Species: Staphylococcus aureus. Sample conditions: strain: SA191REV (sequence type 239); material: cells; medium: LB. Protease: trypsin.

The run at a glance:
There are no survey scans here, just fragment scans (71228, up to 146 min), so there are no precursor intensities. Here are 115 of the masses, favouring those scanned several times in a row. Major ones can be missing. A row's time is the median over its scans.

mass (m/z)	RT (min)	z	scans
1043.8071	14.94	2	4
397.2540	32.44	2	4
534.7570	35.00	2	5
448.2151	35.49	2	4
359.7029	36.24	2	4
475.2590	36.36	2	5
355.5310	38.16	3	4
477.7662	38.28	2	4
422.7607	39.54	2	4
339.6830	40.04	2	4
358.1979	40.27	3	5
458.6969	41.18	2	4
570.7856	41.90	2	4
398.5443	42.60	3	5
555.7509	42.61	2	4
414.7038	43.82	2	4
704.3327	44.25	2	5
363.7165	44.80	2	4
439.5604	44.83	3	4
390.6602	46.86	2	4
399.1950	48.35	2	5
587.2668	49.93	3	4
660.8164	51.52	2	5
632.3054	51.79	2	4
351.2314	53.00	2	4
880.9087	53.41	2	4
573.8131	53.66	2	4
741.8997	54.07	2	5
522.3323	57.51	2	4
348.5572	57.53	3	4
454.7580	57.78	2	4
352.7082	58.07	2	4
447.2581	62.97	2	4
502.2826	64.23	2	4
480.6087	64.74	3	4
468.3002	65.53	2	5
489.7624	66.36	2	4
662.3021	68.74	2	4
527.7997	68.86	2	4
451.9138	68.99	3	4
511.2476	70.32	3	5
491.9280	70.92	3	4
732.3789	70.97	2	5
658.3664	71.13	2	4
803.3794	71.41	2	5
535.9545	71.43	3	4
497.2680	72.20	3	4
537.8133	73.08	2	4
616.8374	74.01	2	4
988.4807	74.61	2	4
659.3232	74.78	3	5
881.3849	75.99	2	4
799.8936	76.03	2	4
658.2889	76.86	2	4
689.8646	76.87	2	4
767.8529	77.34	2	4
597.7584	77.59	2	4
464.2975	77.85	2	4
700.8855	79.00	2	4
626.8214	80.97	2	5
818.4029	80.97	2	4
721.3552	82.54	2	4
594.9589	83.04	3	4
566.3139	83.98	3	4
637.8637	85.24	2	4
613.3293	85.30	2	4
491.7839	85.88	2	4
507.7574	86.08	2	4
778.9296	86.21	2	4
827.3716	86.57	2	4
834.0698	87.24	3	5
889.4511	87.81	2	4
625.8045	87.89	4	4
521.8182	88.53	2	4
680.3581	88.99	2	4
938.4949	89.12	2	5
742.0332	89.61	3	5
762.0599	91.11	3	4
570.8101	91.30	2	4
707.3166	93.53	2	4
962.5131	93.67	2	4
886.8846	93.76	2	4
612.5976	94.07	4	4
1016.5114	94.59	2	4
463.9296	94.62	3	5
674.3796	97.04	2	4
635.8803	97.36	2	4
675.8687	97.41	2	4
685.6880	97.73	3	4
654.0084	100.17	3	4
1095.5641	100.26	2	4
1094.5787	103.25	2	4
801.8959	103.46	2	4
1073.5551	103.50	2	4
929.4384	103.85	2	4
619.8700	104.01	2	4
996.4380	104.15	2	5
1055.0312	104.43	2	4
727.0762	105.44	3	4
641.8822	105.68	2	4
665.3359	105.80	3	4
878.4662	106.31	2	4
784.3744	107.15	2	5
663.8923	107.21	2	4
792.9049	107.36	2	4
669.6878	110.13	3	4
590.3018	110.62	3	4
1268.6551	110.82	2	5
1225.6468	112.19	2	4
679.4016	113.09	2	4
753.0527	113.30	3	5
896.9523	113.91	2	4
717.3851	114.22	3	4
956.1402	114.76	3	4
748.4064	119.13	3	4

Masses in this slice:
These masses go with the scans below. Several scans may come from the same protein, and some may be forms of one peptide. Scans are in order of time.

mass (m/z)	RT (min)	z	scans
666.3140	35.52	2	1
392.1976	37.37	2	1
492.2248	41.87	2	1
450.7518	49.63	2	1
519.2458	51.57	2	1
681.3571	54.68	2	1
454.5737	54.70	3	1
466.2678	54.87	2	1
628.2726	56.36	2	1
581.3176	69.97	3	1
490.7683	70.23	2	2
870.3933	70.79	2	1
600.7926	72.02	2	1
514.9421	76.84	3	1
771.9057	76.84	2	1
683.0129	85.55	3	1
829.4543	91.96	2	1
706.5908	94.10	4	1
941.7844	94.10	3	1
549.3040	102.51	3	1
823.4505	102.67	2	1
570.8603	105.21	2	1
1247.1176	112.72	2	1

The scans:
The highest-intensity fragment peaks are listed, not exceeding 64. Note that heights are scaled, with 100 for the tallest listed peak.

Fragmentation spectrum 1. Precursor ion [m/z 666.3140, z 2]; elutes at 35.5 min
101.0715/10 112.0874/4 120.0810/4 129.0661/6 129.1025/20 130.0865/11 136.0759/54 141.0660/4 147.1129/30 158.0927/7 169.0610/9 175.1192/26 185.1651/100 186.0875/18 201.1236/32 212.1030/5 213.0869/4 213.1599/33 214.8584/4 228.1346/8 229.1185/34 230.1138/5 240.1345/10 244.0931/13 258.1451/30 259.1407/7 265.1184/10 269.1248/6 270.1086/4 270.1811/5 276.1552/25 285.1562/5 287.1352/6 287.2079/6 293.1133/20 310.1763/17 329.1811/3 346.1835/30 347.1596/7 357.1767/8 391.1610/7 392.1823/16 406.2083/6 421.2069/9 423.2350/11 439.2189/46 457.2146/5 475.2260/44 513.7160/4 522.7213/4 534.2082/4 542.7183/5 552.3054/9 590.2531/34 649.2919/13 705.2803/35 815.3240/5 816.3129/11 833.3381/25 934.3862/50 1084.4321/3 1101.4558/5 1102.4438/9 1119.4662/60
Marked peaks:
  175.12 y_1
  346.18 y_3
  475.23 y_4
  590.25 y_5
  705.28 y_6
  833.34 y_7
  934.39 y_8
  1119.47 y_10
  213.16 b_2
  270.18 b_3
  158.09 y_1-NH3
  457.21 y_4-H2O
  815.32 y_7-H2O
  816.31 y_7-NH3
  522.72 y_9-H2O^2
  1101.46 y_10-H2O
  1102.44 y_10-NH3
  185.17 a_2
  186.09 GQ internal
  212.10 QT-H2O internal
  230.11 QT internal
  244.09 QD internal
  269.12 GQT-H2O internal
  285.16 VGQ internal
  287.14 GQT internal
  101.07 Imm-Q
  112.09 Imm-R-NH3
Best match: LVGQTQDDEGNR
How sure: very strong, 99%
Close rivals: n/a

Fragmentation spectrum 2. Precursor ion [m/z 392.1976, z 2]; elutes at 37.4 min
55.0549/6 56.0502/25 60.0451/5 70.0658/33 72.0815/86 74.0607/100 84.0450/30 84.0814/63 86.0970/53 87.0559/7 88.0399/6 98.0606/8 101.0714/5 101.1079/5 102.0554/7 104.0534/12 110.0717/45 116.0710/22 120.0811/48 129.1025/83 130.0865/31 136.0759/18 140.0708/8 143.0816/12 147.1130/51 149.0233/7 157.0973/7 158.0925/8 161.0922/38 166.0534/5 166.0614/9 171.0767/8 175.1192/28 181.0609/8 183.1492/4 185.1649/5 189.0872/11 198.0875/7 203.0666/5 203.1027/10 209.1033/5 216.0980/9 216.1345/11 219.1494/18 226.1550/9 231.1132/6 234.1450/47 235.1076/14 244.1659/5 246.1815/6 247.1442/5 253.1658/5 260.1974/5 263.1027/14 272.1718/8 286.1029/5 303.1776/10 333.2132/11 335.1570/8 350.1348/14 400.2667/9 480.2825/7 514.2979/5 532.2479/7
Marked peaks:
  147.11 y_1
  234.15 y_2
  333.21 y_3
  480.28 y_4
  189.09 b_2
  129.10 y_1-H2O
  130.09 y_1-NH3
  216.13 y_2-H2O
  171.08 b_2-H2O
  286.10 b_3-H2O
  74.06 a_1
  161.09 a_2
  350.13 SDF internal
  60.05 Imm-S
  72.08 Imm-V
  84.08 Imm-K-NH3
  88.04 Imm-D
  101.11 Imm-K
  120.08 Imm-F
Best match: TSDFVSK
How sure: very strong, 99%
Close rivals: n/a

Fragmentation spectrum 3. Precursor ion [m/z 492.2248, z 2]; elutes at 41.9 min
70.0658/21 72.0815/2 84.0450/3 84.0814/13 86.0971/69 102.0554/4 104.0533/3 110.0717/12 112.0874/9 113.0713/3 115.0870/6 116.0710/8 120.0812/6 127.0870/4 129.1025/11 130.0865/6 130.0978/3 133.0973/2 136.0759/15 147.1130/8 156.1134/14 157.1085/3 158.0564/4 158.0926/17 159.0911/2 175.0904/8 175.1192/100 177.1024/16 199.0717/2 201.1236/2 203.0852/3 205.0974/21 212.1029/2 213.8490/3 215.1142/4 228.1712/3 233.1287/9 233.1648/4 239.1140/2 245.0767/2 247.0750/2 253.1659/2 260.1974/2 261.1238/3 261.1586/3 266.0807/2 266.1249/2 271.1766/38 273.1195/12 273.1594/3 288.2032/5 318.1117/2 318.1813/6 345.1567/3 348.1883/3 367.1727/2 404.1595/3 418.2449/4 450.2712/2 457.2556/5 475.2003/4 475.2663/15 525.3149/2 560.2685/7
Marked peaks:
  147.11 y_1
  261.16 y_2
  348.19 y_3
  560.27 y_5
  261.12 b_2
  129.10 y_1-H2O
  130.09 y_1-NH3
  233.13 a_2
  70.07 Imm-P
  84.08 Imm-K-NH3
  136.08 Imm-Y
Best match: YPYPDSNK
How sure: strong, 90%
Close rivals: n/a

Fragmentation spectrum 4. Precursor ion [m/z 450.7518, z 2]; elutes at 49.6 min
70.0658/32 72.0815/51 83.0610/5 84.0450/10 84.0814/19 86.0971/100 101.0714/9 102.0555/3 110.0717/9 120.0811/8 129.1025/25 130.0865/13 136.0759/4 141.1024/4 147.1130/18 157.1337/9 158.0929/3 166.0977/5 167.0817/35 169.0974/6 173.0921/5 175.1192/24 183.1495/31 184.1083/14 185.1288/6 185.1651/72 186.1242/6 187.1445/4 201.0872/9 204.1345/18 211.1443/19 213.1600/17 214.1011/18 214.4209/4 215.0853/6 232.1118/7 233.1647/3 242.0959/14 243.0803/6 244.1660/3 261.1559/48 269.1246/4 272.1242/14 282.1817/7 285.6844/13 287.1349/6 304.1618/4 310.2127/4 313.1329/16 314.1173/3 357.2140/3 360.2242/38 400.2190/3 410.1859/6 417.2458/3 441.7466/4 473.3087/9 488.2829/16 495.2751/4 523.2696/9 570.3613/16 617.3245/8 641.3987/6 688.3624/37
Marked peaks:
  147.11 y_1
  204.13 y_2
  261.16 y_3
  360.22 y_4
  473.31 y_5
  570.36 y_6
  285.68 y_6^2
  641.40 y_7
  129.10 y_1-H2O
  130.09 y_1-NH3
  186.12 y_2-H2O
  242.10 b_2-H2O
  243.08 b_2-NH3
  313.13 b_3-H2O
  314.12 b_3-NH3
  410.19 b_4-H2O
  523.27 b_5-H2O
  101.07 a_1
  232.11 a_2
  441.75 parent-H2O^2
  141.10 AP-CO internal
  169.10 AP internal
  183.15 PI-CO internal
  185.17 IV-CO internal
  211.14 PI internal
  213.16 IV internal
  282.18 API internal
  310.21 PIV internal
  70.07 Imm-P
  72.08 Imm-V
  84.05 Imm-Q-NH3
  84.08 Imm-K-NH3
  86.10 Imm-L/I
Best match: QMAPIVGGK
How sure: very strong, 99%
Close rivals: n/a

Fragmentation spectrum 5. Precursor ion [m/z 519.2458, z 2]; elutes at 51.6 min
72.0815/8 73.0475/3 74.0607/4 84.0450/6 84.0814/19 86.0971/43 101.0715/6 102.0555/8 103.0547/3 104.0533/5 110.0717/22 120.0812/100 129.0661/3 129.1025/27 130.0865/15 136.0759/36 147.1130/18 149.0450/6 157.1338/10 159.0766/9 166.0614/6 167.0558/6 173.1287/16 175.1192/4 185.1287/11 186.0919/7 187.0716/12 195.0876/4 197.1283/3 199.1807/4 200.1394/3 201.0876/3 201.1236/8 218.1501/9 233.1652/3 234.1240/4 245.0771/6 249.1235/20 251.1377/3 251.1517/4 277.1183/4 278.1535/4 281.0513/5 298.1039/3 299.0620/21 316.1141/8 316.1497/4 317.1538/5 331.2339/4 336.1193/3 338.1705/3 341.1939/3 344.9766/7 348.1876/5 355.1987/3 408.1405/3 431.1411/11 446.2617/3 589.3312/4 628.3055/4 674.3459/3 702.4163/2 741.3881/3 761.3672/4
Marked peaks:
  147.11 y_1
  218.15 y_2
  331.23 y_3
  446.26 y_4
  761.37 y_7
  277.12 b_2
  129.10 y_1-H2O
  130.09 y_1-NH3
  200.14 y_2-H2O
  201.12 y_2-NH3
  249.12 a_2
  298.10 EDA-H2O internal
  316.11 EDA internal
  431.14 DAED internal
  84.05 Imm-E-H2O
  84.08 Imm-K-NH3
  86.10 Imm-L/I
  102.06 Imm-E
  120.08 Imm-F
Best match: FEDAEDIAK
How sure: strong, 90%
Close rivals: n/a

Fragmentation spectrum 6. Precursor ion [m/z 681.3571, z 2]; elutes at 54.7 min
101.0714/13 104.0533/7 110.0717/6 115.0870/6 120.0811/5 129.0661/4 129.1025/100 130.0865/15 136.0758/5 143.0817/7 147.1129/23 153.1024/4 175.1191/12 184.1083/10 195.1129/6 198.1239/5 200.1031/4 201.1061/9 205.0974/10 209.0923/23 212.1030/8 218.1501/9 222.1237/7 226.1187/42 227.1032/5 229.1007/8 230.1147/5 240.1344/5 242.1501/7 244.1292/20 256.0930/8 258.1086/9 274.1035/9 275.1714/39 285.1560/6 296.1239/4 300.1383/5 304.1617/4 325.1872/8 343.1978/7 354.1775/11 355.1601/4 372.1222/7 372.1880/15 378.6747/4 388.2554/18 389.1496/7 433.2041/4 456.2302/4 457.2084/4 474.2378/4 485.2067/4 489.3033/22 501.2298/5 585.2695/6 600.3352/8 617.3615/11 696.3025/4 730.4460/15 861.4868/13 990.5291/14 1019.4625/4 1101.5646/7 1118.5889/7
Marked peaks:
  147.11 y_1
  218.15 y_2
  275.17 y_3
  388.26 y_4
  489.30 y_5
  617.36 y_6
  730.45 y_7
  861.49 y_8
  990.53 y_9
  1118.59 y_10
  244.13 b_2
  372.19 b_3
  501.23 b_4
  129.10 y_1-H2O
  130.09 y_1-NH3
  600.34 y_6-NH3
  1101.56 y_10-NH3
  226.12 b_2-H2O
  227.10 b_2-NH3
  354.18 b_3-H2O
  355.16 b_3-NH3
  129.07 GA internal
  212.10 QT-H2O internal
  230.11 QT internal
  242.15 LQ internal
  258.11 QE internal
  325.19 LQT-H2O internal
  343.20 LQT internal
  389.15 QEM internal
  474.24 MLQT internal
  101.07 Imm-Q
  104.05 Imm-M
Best match: DKQEMLQTIGAK
How sure: very strong, 99%
Close rivals: n/a

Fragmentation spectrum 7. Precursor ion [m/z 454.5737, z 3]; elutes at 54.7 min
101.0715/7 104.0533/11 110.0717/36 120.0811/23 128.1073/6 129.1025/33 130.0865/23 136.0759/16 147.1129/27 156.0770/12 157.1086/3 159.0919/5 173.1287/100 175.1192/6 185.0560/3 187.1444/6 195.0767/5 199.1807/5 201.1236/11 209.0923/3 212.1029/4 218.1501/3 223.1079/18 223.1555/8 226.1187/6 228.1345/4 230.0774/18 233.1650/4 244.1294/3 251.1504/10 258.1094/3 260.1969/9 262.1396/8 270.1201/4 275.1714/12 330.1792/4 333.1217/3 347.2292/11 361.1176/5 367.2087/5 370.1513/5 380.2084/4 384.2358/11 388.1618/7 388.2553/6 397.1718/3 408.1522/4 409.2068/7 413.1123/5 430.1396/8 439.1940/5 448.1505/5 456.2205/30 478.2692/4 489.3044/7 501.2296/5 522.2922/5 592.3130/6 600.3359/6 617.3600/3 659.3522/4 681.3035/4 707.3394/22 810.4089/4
The same neutral mass as scan 6, at another charge and at about the same time. The peaks in common include that scan's b_2, b_4, y_1, y_2, y_3, y_4, y_5 and y_6.
Marked peaks:
  147.11 y_1
  218.15 y_2
  275.17 y_3
  388.26 y_4
  489.30 y_5
  617.36 y_6
  244.13 b_2
  501.23 b_4
  129.10 y_1-H2O
  130.09 y_1-NH3
  201.12 y_2-NH3
  600.34 y_6-NH3
  226.12 b_2-H2O
  101.07 Imm-Q
  104.05 Imm-M
Best match: DKQEMLQTIGAK
How sure: very strong, 99%
Close rivals: n/a

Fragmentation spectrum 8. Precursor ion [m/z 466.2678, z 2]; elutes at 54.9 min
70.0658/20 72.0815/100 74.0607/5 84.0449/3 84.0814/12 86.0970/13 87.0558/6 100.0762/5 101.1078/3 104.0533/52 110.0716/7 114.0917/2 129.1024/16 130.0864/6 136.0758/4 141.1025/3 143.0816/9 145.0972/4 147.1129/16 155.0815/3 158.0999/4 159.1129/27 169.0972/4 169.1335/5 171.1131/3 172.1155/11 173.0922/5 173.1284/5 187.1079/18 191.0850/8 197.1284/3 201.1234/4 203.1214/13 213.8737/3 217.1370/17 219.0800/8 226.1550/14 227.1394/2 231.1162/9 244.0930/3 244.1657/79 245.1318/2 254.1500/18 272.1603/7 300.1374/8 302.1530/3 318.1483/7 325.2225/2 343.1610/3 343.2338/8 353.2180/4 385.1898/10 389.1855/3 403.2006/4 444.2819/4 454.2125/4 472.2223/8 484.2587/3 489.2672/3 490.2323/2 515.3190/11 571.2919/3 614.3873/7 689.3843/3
Marked peaks:
  147.11 y_1
  244.17 y_2
  343.23 y_3
  444.28 y_4
  515.32 y_5
  614.39 y_6
  187.11 b_2
  318.15 b_3
  129.10 y_1-H2O
  130.09 y_1-NH3
  226.16 y_2-H2O
  227.14 y_2-NH3
  325.22 y_3-H2O
  169.10 b_2-H2O
  300.14 b_3-H2O
  571.29 b_6-H2O
  159.11 a_2
  145.10 AT-CO internal
  155.08 AT-H2O internal
  169.13 VP-CO internal
  171.11 VA internal
  173.09 AT internal
  173.13 TV-CO internal
  191.09 SM-CO internal
  197.13 VP internal
  201.12 TV internal
  203.12 MV-CO internal
  219.08 SM internal
  231.12 MV internal
  254.15 VAT-H2O internal
  272.16 VAT internal
  302.15 MVA internal
  389.19 SMVA internal
  403.20 MVAT internal
  70.07 Imm-P
  72.08 Imm-V
  74.06 Imm-T
  84.08 Imm-K-NH3
  101.11 Imm-K
  104.05 Imm-M
Best match: VSMVATVPK
How sure: very strong, 99%
Close rivals: n/a

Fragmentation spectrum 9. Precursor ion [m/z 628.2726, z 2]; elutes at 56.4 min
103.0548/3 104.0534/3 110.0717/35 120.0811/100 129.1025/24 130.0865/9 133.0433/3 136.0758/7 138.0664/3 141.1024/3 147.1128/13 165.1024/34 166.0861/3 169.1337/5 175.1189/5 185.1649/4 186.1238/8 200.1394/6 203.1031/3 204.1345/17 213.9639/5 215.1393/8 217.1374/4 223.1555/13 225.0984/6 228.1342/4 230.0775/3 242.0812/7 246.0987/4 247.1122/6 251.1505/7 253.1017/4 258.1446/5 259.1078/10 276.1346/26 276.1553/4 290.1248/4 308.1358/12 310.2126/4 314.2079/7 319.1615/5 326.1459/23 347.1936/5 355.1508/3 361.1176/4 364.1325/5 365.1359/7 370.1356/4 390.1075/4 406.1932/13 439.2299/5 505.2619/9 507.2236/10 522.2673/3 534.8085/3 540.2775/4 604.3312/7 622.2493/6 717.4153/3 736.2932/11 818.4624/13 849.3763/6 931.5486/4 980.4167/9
Marked peaks:
  147.11 y_1
  276.16 y_2
  347.19 y_3
  507.22 y_4
  622.25 y_5
  736.29 y_6
  849.38 y_7
  980.42 y_8
  276.13 b_2
  129.10 y_1-H2O
  130.09 y_1-NH3
  258.14 y_2-H2O
  259.11 b_2-NH3
  361.12 C(cam)AE internal
  390.11 NDC(cam) internal
  104.05 Imm-M
  120.08 Imm-F
  133.04 Imm-C(cam)
Best match: FQMINDC(cam)AEK
How sure: strong, 90%
Close rivals: n/a
Looks chimeric with: TSHITIVVSDGK/2 at m/z 628.85, with y_2 204.13, y_3 319.16, b_3 326.15, y_4 406.19, b_4 439.23, y_5 505.26, b_5 540.28, y_6 604.33, y_7 717.42, y_8 818.46, y_9 931.55

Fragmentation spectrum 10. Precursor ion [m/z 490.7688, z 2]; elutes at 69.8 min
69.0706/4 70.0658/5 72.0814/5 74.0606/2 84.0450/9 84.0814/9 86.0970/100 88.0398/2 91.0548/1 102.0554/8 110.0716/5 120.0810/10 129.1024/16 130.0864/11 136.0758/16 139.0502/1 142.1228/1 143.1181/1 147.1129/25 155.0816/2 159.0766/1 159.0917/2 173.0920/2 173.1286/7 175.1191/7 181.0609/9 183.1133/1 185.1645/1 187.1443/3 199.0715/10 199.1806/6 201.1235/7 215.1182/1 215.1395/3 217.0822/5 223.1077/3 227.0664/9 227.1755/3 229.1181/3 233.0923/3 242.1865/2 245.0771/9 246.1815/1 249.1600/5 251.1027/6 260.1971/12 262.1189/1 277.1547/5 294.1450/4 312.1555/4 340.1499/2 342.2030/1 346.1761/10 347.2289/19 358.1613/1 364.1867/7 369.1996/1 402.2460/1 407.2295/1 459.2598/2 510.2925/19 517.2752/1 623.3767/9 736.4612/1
Marked peaks:
  147.11 y_1
  260.20 y_2
  347.23 y_3
  510.29 y_4
  623.38 y_5
  736.46 y_6
  245.08 b_2
  358.16 b_3
  129.10 y_1-H2O
  130.09 y_1-NH3
  242.19 y_2-H2O
  227.07 b_2-H2O
  340.15 b_3-H2O
  102.06 a_1
  217.08 a_2
  173.13 SL-CO internal
  183.11 SL-H2O internal
  199.18 II-CO internal
  201.12 SL internal
  223.11 YS-CO internal
  227.18 II internal
  229.12 DI internal
  233.09 YS-H2O internal
  249.16 IY-CO internal
  251.10 YS internal
  277.15 IY internal
  342.20 DII internal
  346.18 IYS-H2O internal
  364.19 IYS internal
  84.05 Imm-E-H2O
  84.08 Imm-K-NH3
  86.10 Imm-L/I
  88.04 Imm-D
  136.08 Imm-Y
Best match: EDIIYSLK
How sure: very strong, 99%
Close rivals: n/a

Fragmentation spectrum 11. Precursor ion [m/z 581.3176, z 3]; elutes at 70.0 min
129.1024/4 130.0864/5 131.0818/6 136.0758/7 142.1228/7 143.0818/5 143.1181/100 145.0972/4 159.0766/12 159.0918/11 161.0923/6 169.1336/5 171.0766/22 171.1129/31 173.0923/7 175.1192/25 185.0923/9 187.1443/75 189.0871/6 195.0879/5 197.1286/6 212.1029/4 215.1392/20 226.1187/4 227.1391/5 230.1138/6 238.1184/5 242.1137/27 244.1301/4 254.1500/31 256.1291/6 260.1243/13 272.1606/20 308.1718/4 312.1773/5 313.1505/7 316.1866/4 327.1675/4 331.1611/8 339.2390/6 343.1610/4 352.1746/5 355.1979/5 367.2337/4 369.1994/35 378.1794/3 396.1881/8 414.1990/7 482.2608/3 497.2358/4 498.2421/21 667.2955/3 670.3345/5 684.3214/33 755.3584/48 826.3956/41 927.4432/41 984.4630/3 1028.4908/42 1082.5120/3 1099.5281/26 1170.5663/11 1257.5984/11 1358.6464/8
Marked peaks:
  482.26 y_4
  171.11 b_2
  308.17 b_3
  670.33 b_6
  129.10 y_1-H2O
  130.09 y_1-NH3
  143.12 a_2
  136.08 Imm-Y
Best match: GLHYQALQVLHTYAK
How sure: strong, 90%
Close rivals: n/a
Looks chimeric with: GITITSAATTAAWEGHR/3 at m/z 581.63, with y_1 175.12, b_3 272.16, y_2 312.18, y_3 369.20, y_4 498.24, y_5 684.32, y_6 755.36, y_7 826.40, y_8 927.44, y_9 1028.49, y_10 1099.53, y_11 1170.57, y_12 1257.60, y_13 1358.65

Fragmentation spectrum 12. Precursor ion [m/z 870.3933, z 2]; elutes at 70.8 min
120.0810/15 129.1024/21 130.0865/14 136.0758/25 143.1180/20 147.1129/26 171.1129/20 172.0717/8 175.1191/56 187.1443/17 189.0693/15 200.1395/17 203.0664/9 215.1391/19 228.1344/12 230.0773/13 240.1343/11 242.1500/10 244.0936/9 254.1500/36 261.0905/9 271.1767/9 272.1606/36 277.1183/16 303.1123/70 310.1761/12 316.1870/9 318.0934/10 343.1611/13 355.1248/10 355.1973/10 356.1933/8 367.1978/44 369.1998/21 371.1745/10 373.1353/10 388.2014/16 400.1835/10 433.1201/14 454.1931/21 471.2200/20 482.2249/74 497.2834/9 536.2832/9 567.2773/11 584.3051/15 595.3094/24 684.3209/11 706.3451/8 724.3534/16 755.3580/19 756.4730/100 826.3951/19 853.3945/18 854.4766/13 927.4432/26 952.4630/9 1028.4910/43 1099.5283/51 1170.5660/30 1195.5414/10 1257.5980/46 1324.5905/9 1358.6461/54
Marked peaks:
  147.11 y_1
  310.18 y_2
  367.20 y_3
  482.22 y_4
  595.31 y_5
  724.35 y_6
  853.39 y_7
  952.46 y_8
  1195.54 y_10
  1324.59 y_11
  189.07 b_2
  303.11 b_3
  129.10 y_1-H2O
  130.09 y_1-NH3
  706.35 y_6-H2O
  343.16 DQV internal
  355.12 EDQ-H2O internal
  373.14 EDQ internal
  136.08 Imm-Y
Best match: MGNIEDQVEEIN(deam)GYK
How sure: very strong, 99%
Close rivals: n/a

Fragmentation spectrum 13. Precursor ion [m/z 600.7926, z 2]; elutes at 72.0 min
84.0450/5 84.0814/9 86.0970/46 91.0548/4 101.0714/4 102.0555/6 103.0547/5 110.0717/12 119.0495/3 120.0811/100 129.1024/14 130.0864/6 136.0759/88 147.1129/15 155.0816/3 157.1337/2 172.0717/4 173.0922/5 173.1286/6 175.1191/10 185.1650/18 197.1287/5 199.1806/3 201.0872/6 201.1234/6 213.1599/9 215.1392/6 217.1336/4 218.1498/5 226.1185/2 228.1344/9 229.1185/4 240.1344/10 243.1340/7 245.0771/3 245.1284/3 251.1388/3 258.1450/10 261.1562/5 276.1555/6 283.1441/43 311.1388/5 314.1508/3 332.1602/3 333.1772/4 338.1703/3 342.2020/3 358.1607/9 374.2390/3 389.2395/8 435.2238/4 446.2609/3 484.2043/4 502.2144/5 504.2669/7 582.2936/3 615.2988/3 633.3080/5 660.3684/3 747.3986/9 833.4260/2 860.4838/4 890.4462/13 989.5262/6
Marked peaks:
  147.11 y_1
  276.16 y_2
  389.24 y_3
  504.27 y_4
  633.31 y_5
  833.43 y_7
  890.45 y_8
  311.14 b_2
  129.10 y_1-H2O
  130.09 y_1-NH3
  258.15 y_2-H2O
  615.30 y_5-H2O
  283.14 a_2
  173.13 SI-CO internal
  201.12 SI internal
  215.14 IE-CO internal
  229.12 DL internal
  243.13 IE internal
  245.08 ED internal
  358.16 IED internal
  84.05 Imm-E-H2O
  84.08 Imm-K-NH3
  86.10 Imm-L/I
  102.06 Imm-E
  120.08 Imm-F
  136.08 Imm-Y
Best match: FYGSIEDLEK
How sure: very strong, 99%
Close rivals: n/a

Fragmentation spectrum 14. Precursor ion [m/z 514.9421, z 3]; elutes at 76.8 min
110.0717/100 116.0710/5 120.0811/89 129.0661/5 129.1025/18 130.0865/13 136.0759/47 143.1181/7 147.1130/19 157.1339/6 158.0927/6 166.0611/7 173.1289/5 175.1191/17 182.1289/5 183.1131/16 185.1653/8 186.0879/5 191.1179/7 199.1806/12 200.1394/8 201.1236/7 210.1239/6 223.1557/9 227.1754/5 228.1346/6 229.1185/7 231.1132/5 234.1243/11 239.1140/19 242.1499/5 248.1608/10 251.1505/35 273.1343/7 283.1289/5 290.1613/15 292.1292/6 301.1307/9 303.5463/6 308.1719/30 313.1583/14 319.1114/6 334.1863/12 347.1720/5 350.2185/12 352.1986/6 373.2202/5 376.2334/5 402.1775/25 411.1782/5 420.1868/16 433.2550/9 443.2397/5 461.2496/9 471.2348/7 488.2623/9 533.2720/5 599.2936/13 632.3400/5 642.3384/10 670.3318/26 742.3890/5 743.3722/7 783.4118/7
Against scan 11, this peptide measures about 199.13 Da lighter. The peaks in common include scan 11's b_3 and b_6. Shifted by that mass: that scan's y_4 to 283.13 (y_2 here).
Marked peaks:
  283.13 y_2
  420.19 y_3
  533.27 y_4
  632.34 y_5
  308.17 b_3
  471.23 b_4
  599.29 b_5
  670.33 b_6
  783.41 b_7
  402.18 y_3-H2O
  742.39 y_6-H2O
  743.37 y_6-NH3
  290.16 b_3-H2O
  143.12 a_2
  443.24 a_4
  642.34 a_6
  334.19 LHT-H2O internal
  350.22 VLH internal
  352.20 LHT internal
  110.07 Imm-H
  136.08 Imm-Y
Best match: GLHYQALQVLHTY
How sure: very strong, 99%
Close rivals: n/a

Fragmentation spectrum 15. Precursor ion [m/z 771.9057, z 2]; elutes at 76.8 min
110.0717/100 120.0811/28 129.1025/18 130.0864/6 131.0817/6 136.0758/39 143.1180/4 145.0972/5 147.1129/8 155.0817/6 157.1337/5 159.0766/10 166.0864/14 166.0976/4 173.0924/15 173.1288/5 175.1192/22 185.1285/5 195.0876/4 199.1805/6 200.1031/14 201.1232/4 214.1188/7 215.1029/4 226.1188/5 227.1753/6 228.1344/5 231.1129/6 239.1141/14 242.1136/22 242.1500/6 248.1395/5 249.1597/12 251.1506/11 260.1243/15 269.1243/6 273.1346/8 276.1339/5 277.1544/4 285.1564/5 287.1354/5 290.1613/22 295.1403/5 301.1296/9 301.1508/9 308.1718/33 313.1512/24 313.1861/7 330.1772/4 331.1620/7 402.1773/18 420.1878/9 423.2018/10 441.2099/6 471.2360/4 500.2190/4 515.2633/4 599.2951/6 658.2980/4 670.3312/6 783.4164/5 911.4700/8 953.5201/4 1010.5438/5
Same neutral mass as scan 14, in a different charge state and at about the same time. Shared peaks include that scan's b_3, b_4, b_5, b_6, b_7 and y_3.
Marked peaks:
  420.19 y_3
  308.17 b_3
  471.24 b_4
  599.30 b_5
  670.33 b_6
  783.42 b_7
  911.47 b_8
  1010.54 b_9
  402.18 y_3-H2O
  515.26 y_4-H2O
  290.16 b_3-H2O
  143.12 a_2
  313.19 QAL internal
  110.07 Imm-H
  136.08 Imm-Y
Best match: GLHYQALQVLHTY
How sure: very strong, 99%
Close rivals: n/a

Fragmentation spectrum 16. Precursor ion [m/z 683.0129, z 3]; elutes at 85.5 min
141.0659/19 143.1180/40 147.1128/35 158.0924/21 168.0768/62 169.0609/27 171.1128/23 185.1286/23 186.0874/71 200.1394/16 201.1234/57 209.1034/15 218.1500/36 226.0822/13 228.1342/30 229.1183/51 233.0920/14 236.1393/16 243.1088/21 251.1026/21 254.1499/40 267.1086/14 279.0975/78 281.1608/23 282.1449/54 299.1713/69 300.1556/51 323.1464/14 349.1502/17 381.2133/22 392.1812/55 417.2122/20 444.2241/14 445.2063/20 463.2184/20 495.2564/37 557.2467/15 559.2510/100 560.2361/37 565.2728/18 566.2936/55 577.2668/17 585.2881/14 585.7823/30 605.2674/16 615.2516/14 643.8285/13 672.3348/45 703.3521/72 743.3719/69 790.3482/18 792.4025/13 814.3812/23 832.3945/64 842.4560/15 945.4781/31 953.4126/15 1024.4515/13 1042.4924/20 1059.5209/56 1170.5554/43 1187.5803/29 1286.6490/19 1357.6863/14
Marked peaks:
  147.11 y_1
  218.15 y_2
  381.21 y_3
  495.26 y_4
  566.29 y_5
  703.35 y_6
  832.39 y_7
  945.48 y_8
  1059.52 y_9
  1187.58 y_10
  1286.65 y_11
  643.83 y_11^2
  1357.69 y_12
  186.09 b_2
  299.17 b_3
  577.27 b_5
  200.14 y_2-H2O
  201.12 y_2-NH3
  814.38 y_7-H2O
  1042.49 y_9-NH3
  1170.56 y_10-NH3
  585.29 y_10-H2O^2
  585.78 y_10-NH3^2
  168.08 b_2-H2O
  169.06 b_2-NH3
  281.16 b_3-H2O
  282.14 b_3-NH3
  444.22 b_4-H2O
  445.21 b_4-NH3
  559.25 b_5-H2O
  560.24 b_5-NH3
  672.33 b_6-H2O
  743.37 b_7-H2O
  158.09 a_2
  143.12 GI-CO internal
  171.11 GI internal
  185.13 IA internal
  209.10 HA internal
  228.13 VQ internal
  229.12 DI internal
  243.11 QN internal
  251.10 YD-CO internal
  267.11 EH internal
  279.10 YD internal
  300.16 DIA internal
  323.15 HAN internal
  349.15 ANY internal
  392.18 IYD internal
  463.22 YDIA internal
Best match: QGIYDIAVQNIEHANYAK
How sure: very strong, 99%
Close rivals: n/a

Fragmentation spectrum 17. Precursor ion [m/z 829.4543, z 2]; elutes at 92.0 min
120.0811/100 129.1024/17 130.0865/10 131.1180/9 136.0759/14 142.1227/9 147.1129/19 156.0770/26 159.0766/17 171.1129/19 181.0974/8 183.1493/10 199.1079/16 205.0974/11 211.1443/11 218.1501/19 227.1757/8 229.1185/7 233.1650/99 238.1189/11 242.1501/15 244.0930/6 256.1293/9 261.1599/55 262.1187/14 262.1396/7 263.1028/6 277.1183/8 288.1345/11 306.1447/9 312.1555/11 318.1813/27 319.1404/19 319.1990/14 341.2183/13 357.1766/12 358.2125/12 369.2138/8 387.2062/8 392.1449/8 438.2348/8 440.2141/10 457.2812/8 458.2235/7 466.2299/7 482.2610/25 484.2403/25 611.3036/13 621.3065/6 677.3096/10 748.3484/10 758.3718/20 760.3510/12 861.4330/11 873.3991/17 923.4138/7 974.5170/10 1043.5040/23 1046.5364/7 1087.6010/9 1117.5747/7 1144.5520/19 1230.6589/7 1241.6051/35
Marked peaks:
  147.11 y_1
  262.14 y_2
  677.31 y_6
  748.35 y_7
  861.43 y_8
  974.52 y_9
  1087.60 y_10
  242.15 b_2
  357.18 b_3
  458.22 b_4
  129.10 y_1-H2O
  130.09 y_1-NH3
  440.21 b_4-H2O
Best match: LQDTIIILASNVDDK
How sure: strong, 90%
Close rivals: n/a

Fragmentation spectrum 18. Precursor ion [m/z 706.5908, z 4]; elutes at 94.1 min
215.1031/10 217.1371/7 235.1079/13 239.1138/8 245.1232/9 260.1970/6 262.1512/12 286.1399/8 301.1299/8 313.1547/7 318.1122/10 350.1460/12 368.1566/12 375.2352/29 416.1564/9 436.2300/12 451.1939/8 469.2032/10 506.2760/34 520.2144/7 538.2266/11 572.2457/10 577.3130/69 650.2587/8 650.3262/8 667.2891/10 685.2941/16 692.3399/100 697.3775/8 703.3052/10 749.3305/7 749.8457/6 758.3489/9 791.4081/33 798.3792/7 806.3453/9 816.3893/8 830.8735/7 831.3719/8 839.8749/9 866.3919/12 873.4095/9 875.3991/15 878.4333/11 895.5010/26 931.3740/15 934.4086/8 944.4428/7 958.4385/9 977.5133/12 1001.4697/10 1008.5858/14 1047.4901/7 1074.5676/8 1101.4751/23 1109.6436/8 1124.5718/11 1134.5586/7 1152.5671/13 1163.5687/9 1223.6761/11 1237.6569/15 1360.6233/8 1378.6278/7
Marked peaks:
  262.15 y_2
  375.24 y_3
  506.28 y_4
  577.31 y_5
  692.34 y_6
  791.41 y_7
  977.51 y_9
  1074.57 y_10
  1134.56 y_21^2
  368.16 b_3
  469.20 b_4
  235.11 b_4^2
  703.31 b_6
  816.39 b_7
  873.41 b_8
  944.44 b_9
  1001.47 b_10
  1378.63 b_13
  758.35 b_14^2
  839.87 b_15^2
  875.40 b_16^2
  245.12 y_2-NH3
  350.15 b_3-H2O
  451.19 b_4-H2O
  538.23 b_5-H2O
  685.29 b_6-H2O
  798.38 b_7-H2O
  1360.62 b_13-H2O
  830.87 b_15-H2O^2
  866.39 b_16-H2O^2
  958.44 b_18-H2O^2
  215.10 VD internal
  239.11 TH internal
  286.14 VDA internal
  301.13 HY internal
  318.11 DAM internal
  416.16 YDH internal
  831.37 b_15-H2O^2 13C
Best match: ETHTSFLGAGVYDHYAPSVVDAMISR
How sure: very strong, 99%
Close rivals: n/a
Looks chimeric with: FTGEVEVVDGGFR/2 at m/z 706.35, with y_4 436.23, y_6 650.33, y_8 878.43, y_11 1163.57

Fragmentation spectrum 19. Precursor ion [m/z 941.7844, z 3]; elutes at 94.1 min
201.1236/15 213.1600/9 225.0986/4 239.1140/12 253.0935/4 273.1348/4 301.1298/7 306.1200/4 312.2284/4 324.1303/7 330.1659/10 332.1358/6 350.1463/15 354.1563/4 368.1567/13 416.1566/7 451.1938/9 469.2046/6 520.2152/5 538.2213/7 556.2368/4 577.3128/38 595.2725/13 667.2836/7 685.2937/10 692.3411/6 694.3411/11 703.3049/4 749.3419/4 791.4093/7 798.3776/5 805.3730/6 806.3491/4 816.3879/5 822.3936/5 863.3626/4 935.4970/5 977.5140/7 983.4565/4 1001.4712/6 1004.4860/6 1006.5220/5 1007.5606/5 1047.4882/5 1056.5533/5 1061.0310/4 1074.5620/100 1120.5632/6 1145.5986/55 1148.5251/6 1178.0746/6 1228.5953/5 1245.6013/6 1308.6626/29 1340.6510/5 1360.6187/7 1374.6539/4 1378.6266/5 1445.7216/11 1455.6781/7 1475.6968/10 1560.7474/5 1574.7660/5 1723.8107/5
Same neutral mass as scan 18, at another charge and at about the same time. Shared peaks include scan 18's b_7, b_10, b_13, y_5, y_6, y_7, y_9 and y_10.
Marked peaks:
  577.31 y_5
  692.34 y_6
  791.41 y_7
  977.51 y_9
  1074.56 y_10
  1145.60 y_11
  1308.66 y_12
  1445.72 y_13
  1560.75 y_14
  1723.81 y_15
  1004.49 y_19^2
  1061.03 y_20^2
  1178.07 y_22^2
  1228.60 y_23^2
  368.16 b_3
  469.20 b_4
  556.24 b_5
  703.30 b_6
  816.39 b_7
  1001.47 b_10
  1378.63 b_13
  1056.55 y_10-H2O
  350.15 b_3-H2O
  451.19 b_4-H2O
  538.22 b_5-H2O
  685.29 b_6-H2O
  798.38 b_7-H2O
  983.46 b_10-H2O
  1245.60 b_12-H2O
  1360.62 b_13-H2O
  749.34 b_14-H2O^2
  225.10 DH-CO internal
  239.11 TH internal
  253.09 DH internal
  273.13 HY-CO internal
  301.13 HY internal
  416.16 YDH internal
Best match: ETHTSFLGAGVYDHYAPSVVDAMISR
How sure: very strong, 99%
Close rivals: n/a
Looks chimeric with: TVEVDGYNAIQVGFEDK/2 at m/z 942.45, with b_2 201.12, b_3 330.17, y_5 595.27, y_6 694.34, y_9 1006.52, y_10 1120.56, y_12 1340.65, y_13 1455.68

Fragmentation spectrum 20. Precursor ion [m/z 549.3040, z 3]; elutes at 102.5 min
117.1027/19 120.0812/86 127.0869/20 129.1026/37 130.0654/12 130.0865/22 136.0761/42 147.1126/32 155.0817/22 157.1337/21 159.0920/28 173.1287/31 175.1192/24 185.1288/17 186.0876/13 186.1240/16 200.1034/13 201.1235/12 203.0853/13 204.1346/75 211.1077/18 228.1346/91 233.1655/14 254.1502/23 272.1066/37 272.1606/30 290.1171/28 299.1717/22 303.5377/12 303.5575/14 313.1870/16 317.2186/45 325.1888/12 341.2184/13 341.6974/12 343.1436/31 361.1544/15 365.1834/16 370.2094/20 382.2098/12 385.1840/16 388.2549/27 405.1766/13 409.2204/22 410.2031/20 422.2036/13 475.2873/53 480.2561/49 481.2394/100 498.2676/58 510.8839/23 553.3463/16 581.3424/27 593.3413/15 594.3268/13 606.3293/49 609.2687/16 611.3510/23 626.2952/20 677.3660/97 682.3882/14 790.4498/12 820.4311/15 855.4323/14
Marked peaks:
  147.11 y_1
  204.13 y_2
  317.22 y_3
  388.25 y_4
  475.29 y_5
  606.33 y_6
  677.37 y_7
  790.45 y_8
  200.10 b_2
  313.19 b_3
  498.27 b_5
  611.35 b_6
  682.39 b_7
  129.10 y_1-H2O
  130.09 y_1-NH3
  186.12 y_2-H2O
  409.22 b_4-H2O
  410.20 b_4-NH3
  480.26 b_5-H2O
  481.24 b_5-NH3
  593.34 b_6-H2O
  594.33 b_6-NH3
  157.13 AL-CO internal
  173.13 SI-CO internal
  185.13 AL internal
  186.09 NA internal
  201.12 SI internal
  203.09 AM internal
  228.13 LN internal
  254.15 LAS-H2O internal
  272.11 AMS-H2O internal
  272.16 LAS internal
  290.12 AMS internal
  299.17 ALN internal
  361.15 AMSA internal
  370.21 ALNA internal
Best match: QALNALASSIAMSALGK
How sure: very strong, 99%
Close rivals: n/a

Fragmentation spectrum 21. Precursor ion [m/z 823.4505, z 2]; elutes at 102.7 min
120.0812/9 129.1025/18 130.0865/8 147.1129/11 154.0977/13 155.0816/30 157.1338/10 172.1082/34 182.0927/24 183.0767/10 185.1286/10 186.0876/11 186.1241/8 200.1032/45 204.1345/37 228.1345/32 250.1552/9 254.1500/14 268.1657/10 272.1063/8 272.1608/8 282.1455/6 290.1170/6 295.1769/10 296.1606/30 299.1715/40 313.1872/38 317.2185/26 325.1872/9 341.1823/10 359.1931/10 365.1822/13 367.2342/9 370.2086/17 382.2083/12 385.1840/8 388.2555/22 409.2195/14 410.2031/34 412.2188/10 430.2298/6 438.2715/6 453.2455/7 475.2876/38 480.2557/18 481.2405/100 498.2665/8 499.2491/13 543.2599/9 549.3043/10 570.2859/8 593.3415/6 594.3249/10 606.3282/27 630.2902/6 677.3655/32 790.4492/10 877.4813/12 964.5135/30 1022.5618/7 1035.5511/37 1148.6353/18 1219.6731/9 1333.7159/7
Same neutral mass as scan 20, in a different charge state and at about the same time. Recurring here: scan 20's y_1, y_2, y_3, y_4, y_5, y_6, y_7 and y_8.
Marked peaks:
  147.11 y_1
  204.13 y_2
  317.22 y_3
  388.26 y_4
  475.29 y_5
  606.33 y_6
  677.37 y_7
  790.45 y_8
  877.48 y_9
  964.51 y_10
  1035.55 y_11
  1148.64 y_12
  1219.67 y_13
  1333.72 y_14
  200.10 b_2
  313.19 b_3
  498.27 b_5
  129.10 y_1-H2O
  130.09 y_1-NH3
  186.12 y_2-H2O
  182.09 b_2-H2O
  183.08 b_2-NH3
  295.18 b_3-H2O
  296.16 b_3-NH3
  409.22 b_4-H2O
  410.20 b_4-NH3
  480.26 b_5-H2O
  481.24 b_5-NH3
  593.34 b_6-H2O
  594.32 b_6-NH3
  1022.56 b_11-H2O
  172.11 a_2
  157.13 AL-CO internal
  185.13 AL internal
  186.09 NA internal
  228.13 LN internal
  254.15 LAS-H2O internal
  272.11 AMS-H2O internal
  272.16 LAS internal
  290.12 AMS internal
  299.17 ALN internal
  359.19 LASS internal
  370.21 ALNA internal
Best match: QALNALASSIAMSALGK
How sure: very strong, 99%
Close rivals: n/a

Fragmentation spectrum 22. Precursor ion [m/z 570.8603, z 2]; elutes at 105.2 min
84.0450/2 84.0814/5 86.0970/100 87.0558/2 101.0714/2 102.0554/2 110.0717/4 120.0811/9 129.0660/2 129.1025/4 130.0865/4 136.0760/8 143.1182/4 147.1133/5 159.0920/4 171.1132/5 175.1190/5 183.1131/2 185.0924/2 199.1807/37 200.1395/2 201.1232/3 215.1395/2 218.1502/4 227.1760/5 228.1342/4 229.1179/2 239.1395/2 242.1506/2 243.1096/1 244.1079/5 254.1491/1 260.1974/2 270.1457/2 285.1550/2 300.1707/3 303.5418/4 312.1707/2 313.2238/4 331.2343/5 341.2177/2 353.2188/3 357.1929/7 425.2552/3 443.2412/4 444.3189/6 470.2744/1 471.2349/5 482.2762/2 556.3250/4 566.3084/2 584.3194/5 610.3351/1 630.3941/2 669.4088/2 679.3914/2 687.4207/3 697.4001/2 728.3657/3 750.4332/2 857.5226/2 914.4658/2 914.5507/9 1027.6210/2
Marked peaks:
  147.11 y_1
  218.15 y_2
  331.23 y_3
  444.32 y_4
  630.39 y_5
  687.42 y_6
  857.52 y_8
  914.55 y_9
  1027.62 y_10
  227.18 b_2
  341.22 b_4
  697.40 b_7
  129.10 y_1-H2O
  130.09 y_1-NH3
  200.14 y_2-H2O
  201.12 y_2-NH3
  313.22 y_3-H2O
  679.39 b_7-H2O
  199.18 a_2
  669.41 a_7
  143.12 IG-CO internal
  171.11 IG internal
  228.13 IGG internal
  244.11 GW internal
  285.16 GGIG internal
  300.17 WL internal
  357.19 IGW internal
  470.27 IGWL internal
  84.08 Imm-K-NH3
  86.10 Imm-L/I
  159.09 Imm-W
Best match: IIGGIGWLLAK
How sure: very strong, 99%
Close rivals: n/a

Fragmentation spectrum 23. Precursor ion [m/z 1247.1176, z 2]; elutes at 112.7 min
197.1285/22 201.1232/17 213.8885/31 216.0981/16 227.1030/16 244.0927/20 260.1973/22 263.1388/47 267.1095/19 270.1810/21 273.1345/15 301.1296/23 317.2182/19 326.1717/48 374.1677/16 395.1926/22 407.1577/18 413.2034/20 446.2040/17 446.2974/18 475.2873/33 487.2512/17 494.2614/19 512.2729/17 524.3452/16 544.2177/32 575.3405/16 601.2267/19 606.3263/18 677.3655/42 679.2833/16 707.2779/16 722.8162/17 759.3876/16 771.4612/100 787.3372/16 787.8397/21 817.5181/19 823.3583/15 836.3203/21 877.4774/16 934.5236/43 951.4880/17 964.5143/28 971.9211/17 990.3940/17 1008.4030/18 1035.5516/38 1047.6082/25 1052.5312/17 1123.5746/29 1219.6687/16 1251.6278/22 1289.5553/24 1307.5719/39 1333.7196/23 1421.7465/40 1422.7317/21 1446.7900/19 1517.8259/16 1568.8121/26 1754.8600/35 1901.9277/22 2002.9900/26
Relative to scan 20, the neutral mass is about 847.33 Da heavier. Recurring here: scan 20's y_3, y_5, y_6 and y_7.
Marked peaks:
  317.22 y_3
  475.29 y_5
  606.33 y_6
  677.37 y_7
  877.48 y_9
  964.51 y_10
  1035.55 y_11
  1219.67 y_13
  1333.72 y_14
  1446.79 y_15
  1517.83 y_16
  374.17 b_4
  487.25 b_5
Best match: ATSNIC(cam)SNQALNALASSIAMSALGK
How sure: strong, 90%
Close rivals: n/a

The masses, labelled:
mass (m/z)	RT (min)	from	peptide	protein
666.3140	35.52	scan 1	LVGQTQDDEGNR	gcvPA
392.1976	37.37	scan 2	TSDFVSK	nupG
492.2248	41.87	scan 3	YPYPDSNK	DUF7147 domain-containing protein (A0A0U1MIC0)
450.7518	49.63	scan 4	QMAPIVGGK	alaS
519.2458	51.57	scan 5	FEDAEDIAK	Uncharacterized protein (A0A2X2JWZ5)
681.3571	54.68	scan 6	DKQEMLQTIGAK	gcvPA
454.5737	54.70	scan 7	DKQEMLQTIGAK	gcvPA
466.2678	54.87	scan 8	VSMVATVPK	alaS
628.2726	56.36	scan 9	FQMINDC(cam)AEK	DUF7147 domain-containing protein (A0A0U1MIC0)
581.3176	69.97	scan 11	GLHYQALQVLHTYAK	gcvPA
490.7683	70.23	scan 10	EDIIYSLK	nupG
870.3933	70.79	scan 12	MGNIEDQVEEIN(deam)GYK	alaS
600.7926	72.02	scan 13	FYGSIEDLEK	gcvPA
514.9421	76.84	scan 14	GLHYQALQVLHTY	gcvPA
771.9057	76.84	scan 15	GLHYQALQVLHTY	gcvPA
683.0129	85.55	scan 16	QGIYDIAVQNIEHANYAK	gcvPA
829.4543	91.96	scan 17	LQDTIIILASNVDDK	alaS
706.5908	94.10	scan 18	ETHTSFLGAGVYDHYAPSVVDAMISR	gcvPA
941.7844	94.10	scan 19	ETHTSFLGAGVYDHYAPSVVDAMISR	gcvPA
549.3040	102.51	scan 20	QALNALASSIAMSALGK	gcvPA
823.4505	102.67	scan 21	QALNALASSIAMSALGK	gcvPA
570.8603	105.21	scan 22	IIGGIGWLLAK	nupG
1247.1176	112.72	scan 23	ATSNIC(cam)SNQALNALASSIAMSALGK	gcvPA

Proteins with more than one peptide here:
- Scans 1, 6, 7, 11, 13, 14, 15, 16, 18, 19, 20, 21 and 23: 9 peptides of Probable glycine dehydrogenase (decarboxylating) subunit 1 (gcvPA, P64217). These scans cover residues 12-23, 68-93, 163-177, 217-226, 296-307 and 325-367 of its 448 residues.
- Scans 2, 10 and 22: 3 peptides of Pyrimidine nucleoside transporter (nupG, A0A8G2MA29). These scans cover residues 116-126, 220-227 and 378-384 of its 409 residues.
- Scans 3 and 9: 2 peptides of DUF7147 domain-containing protein (BN1321_230044, A0A0U1MIC0). These scans cover residues 71-78 and 80-89 of its 129 residues.
- Scans 4, 8, 12 and 17: 4 peptides of Alanine--tRNA ligase (alaS, P67010). These scans cover residues 760-774, 799-822 and 836-844 of its 876 residues.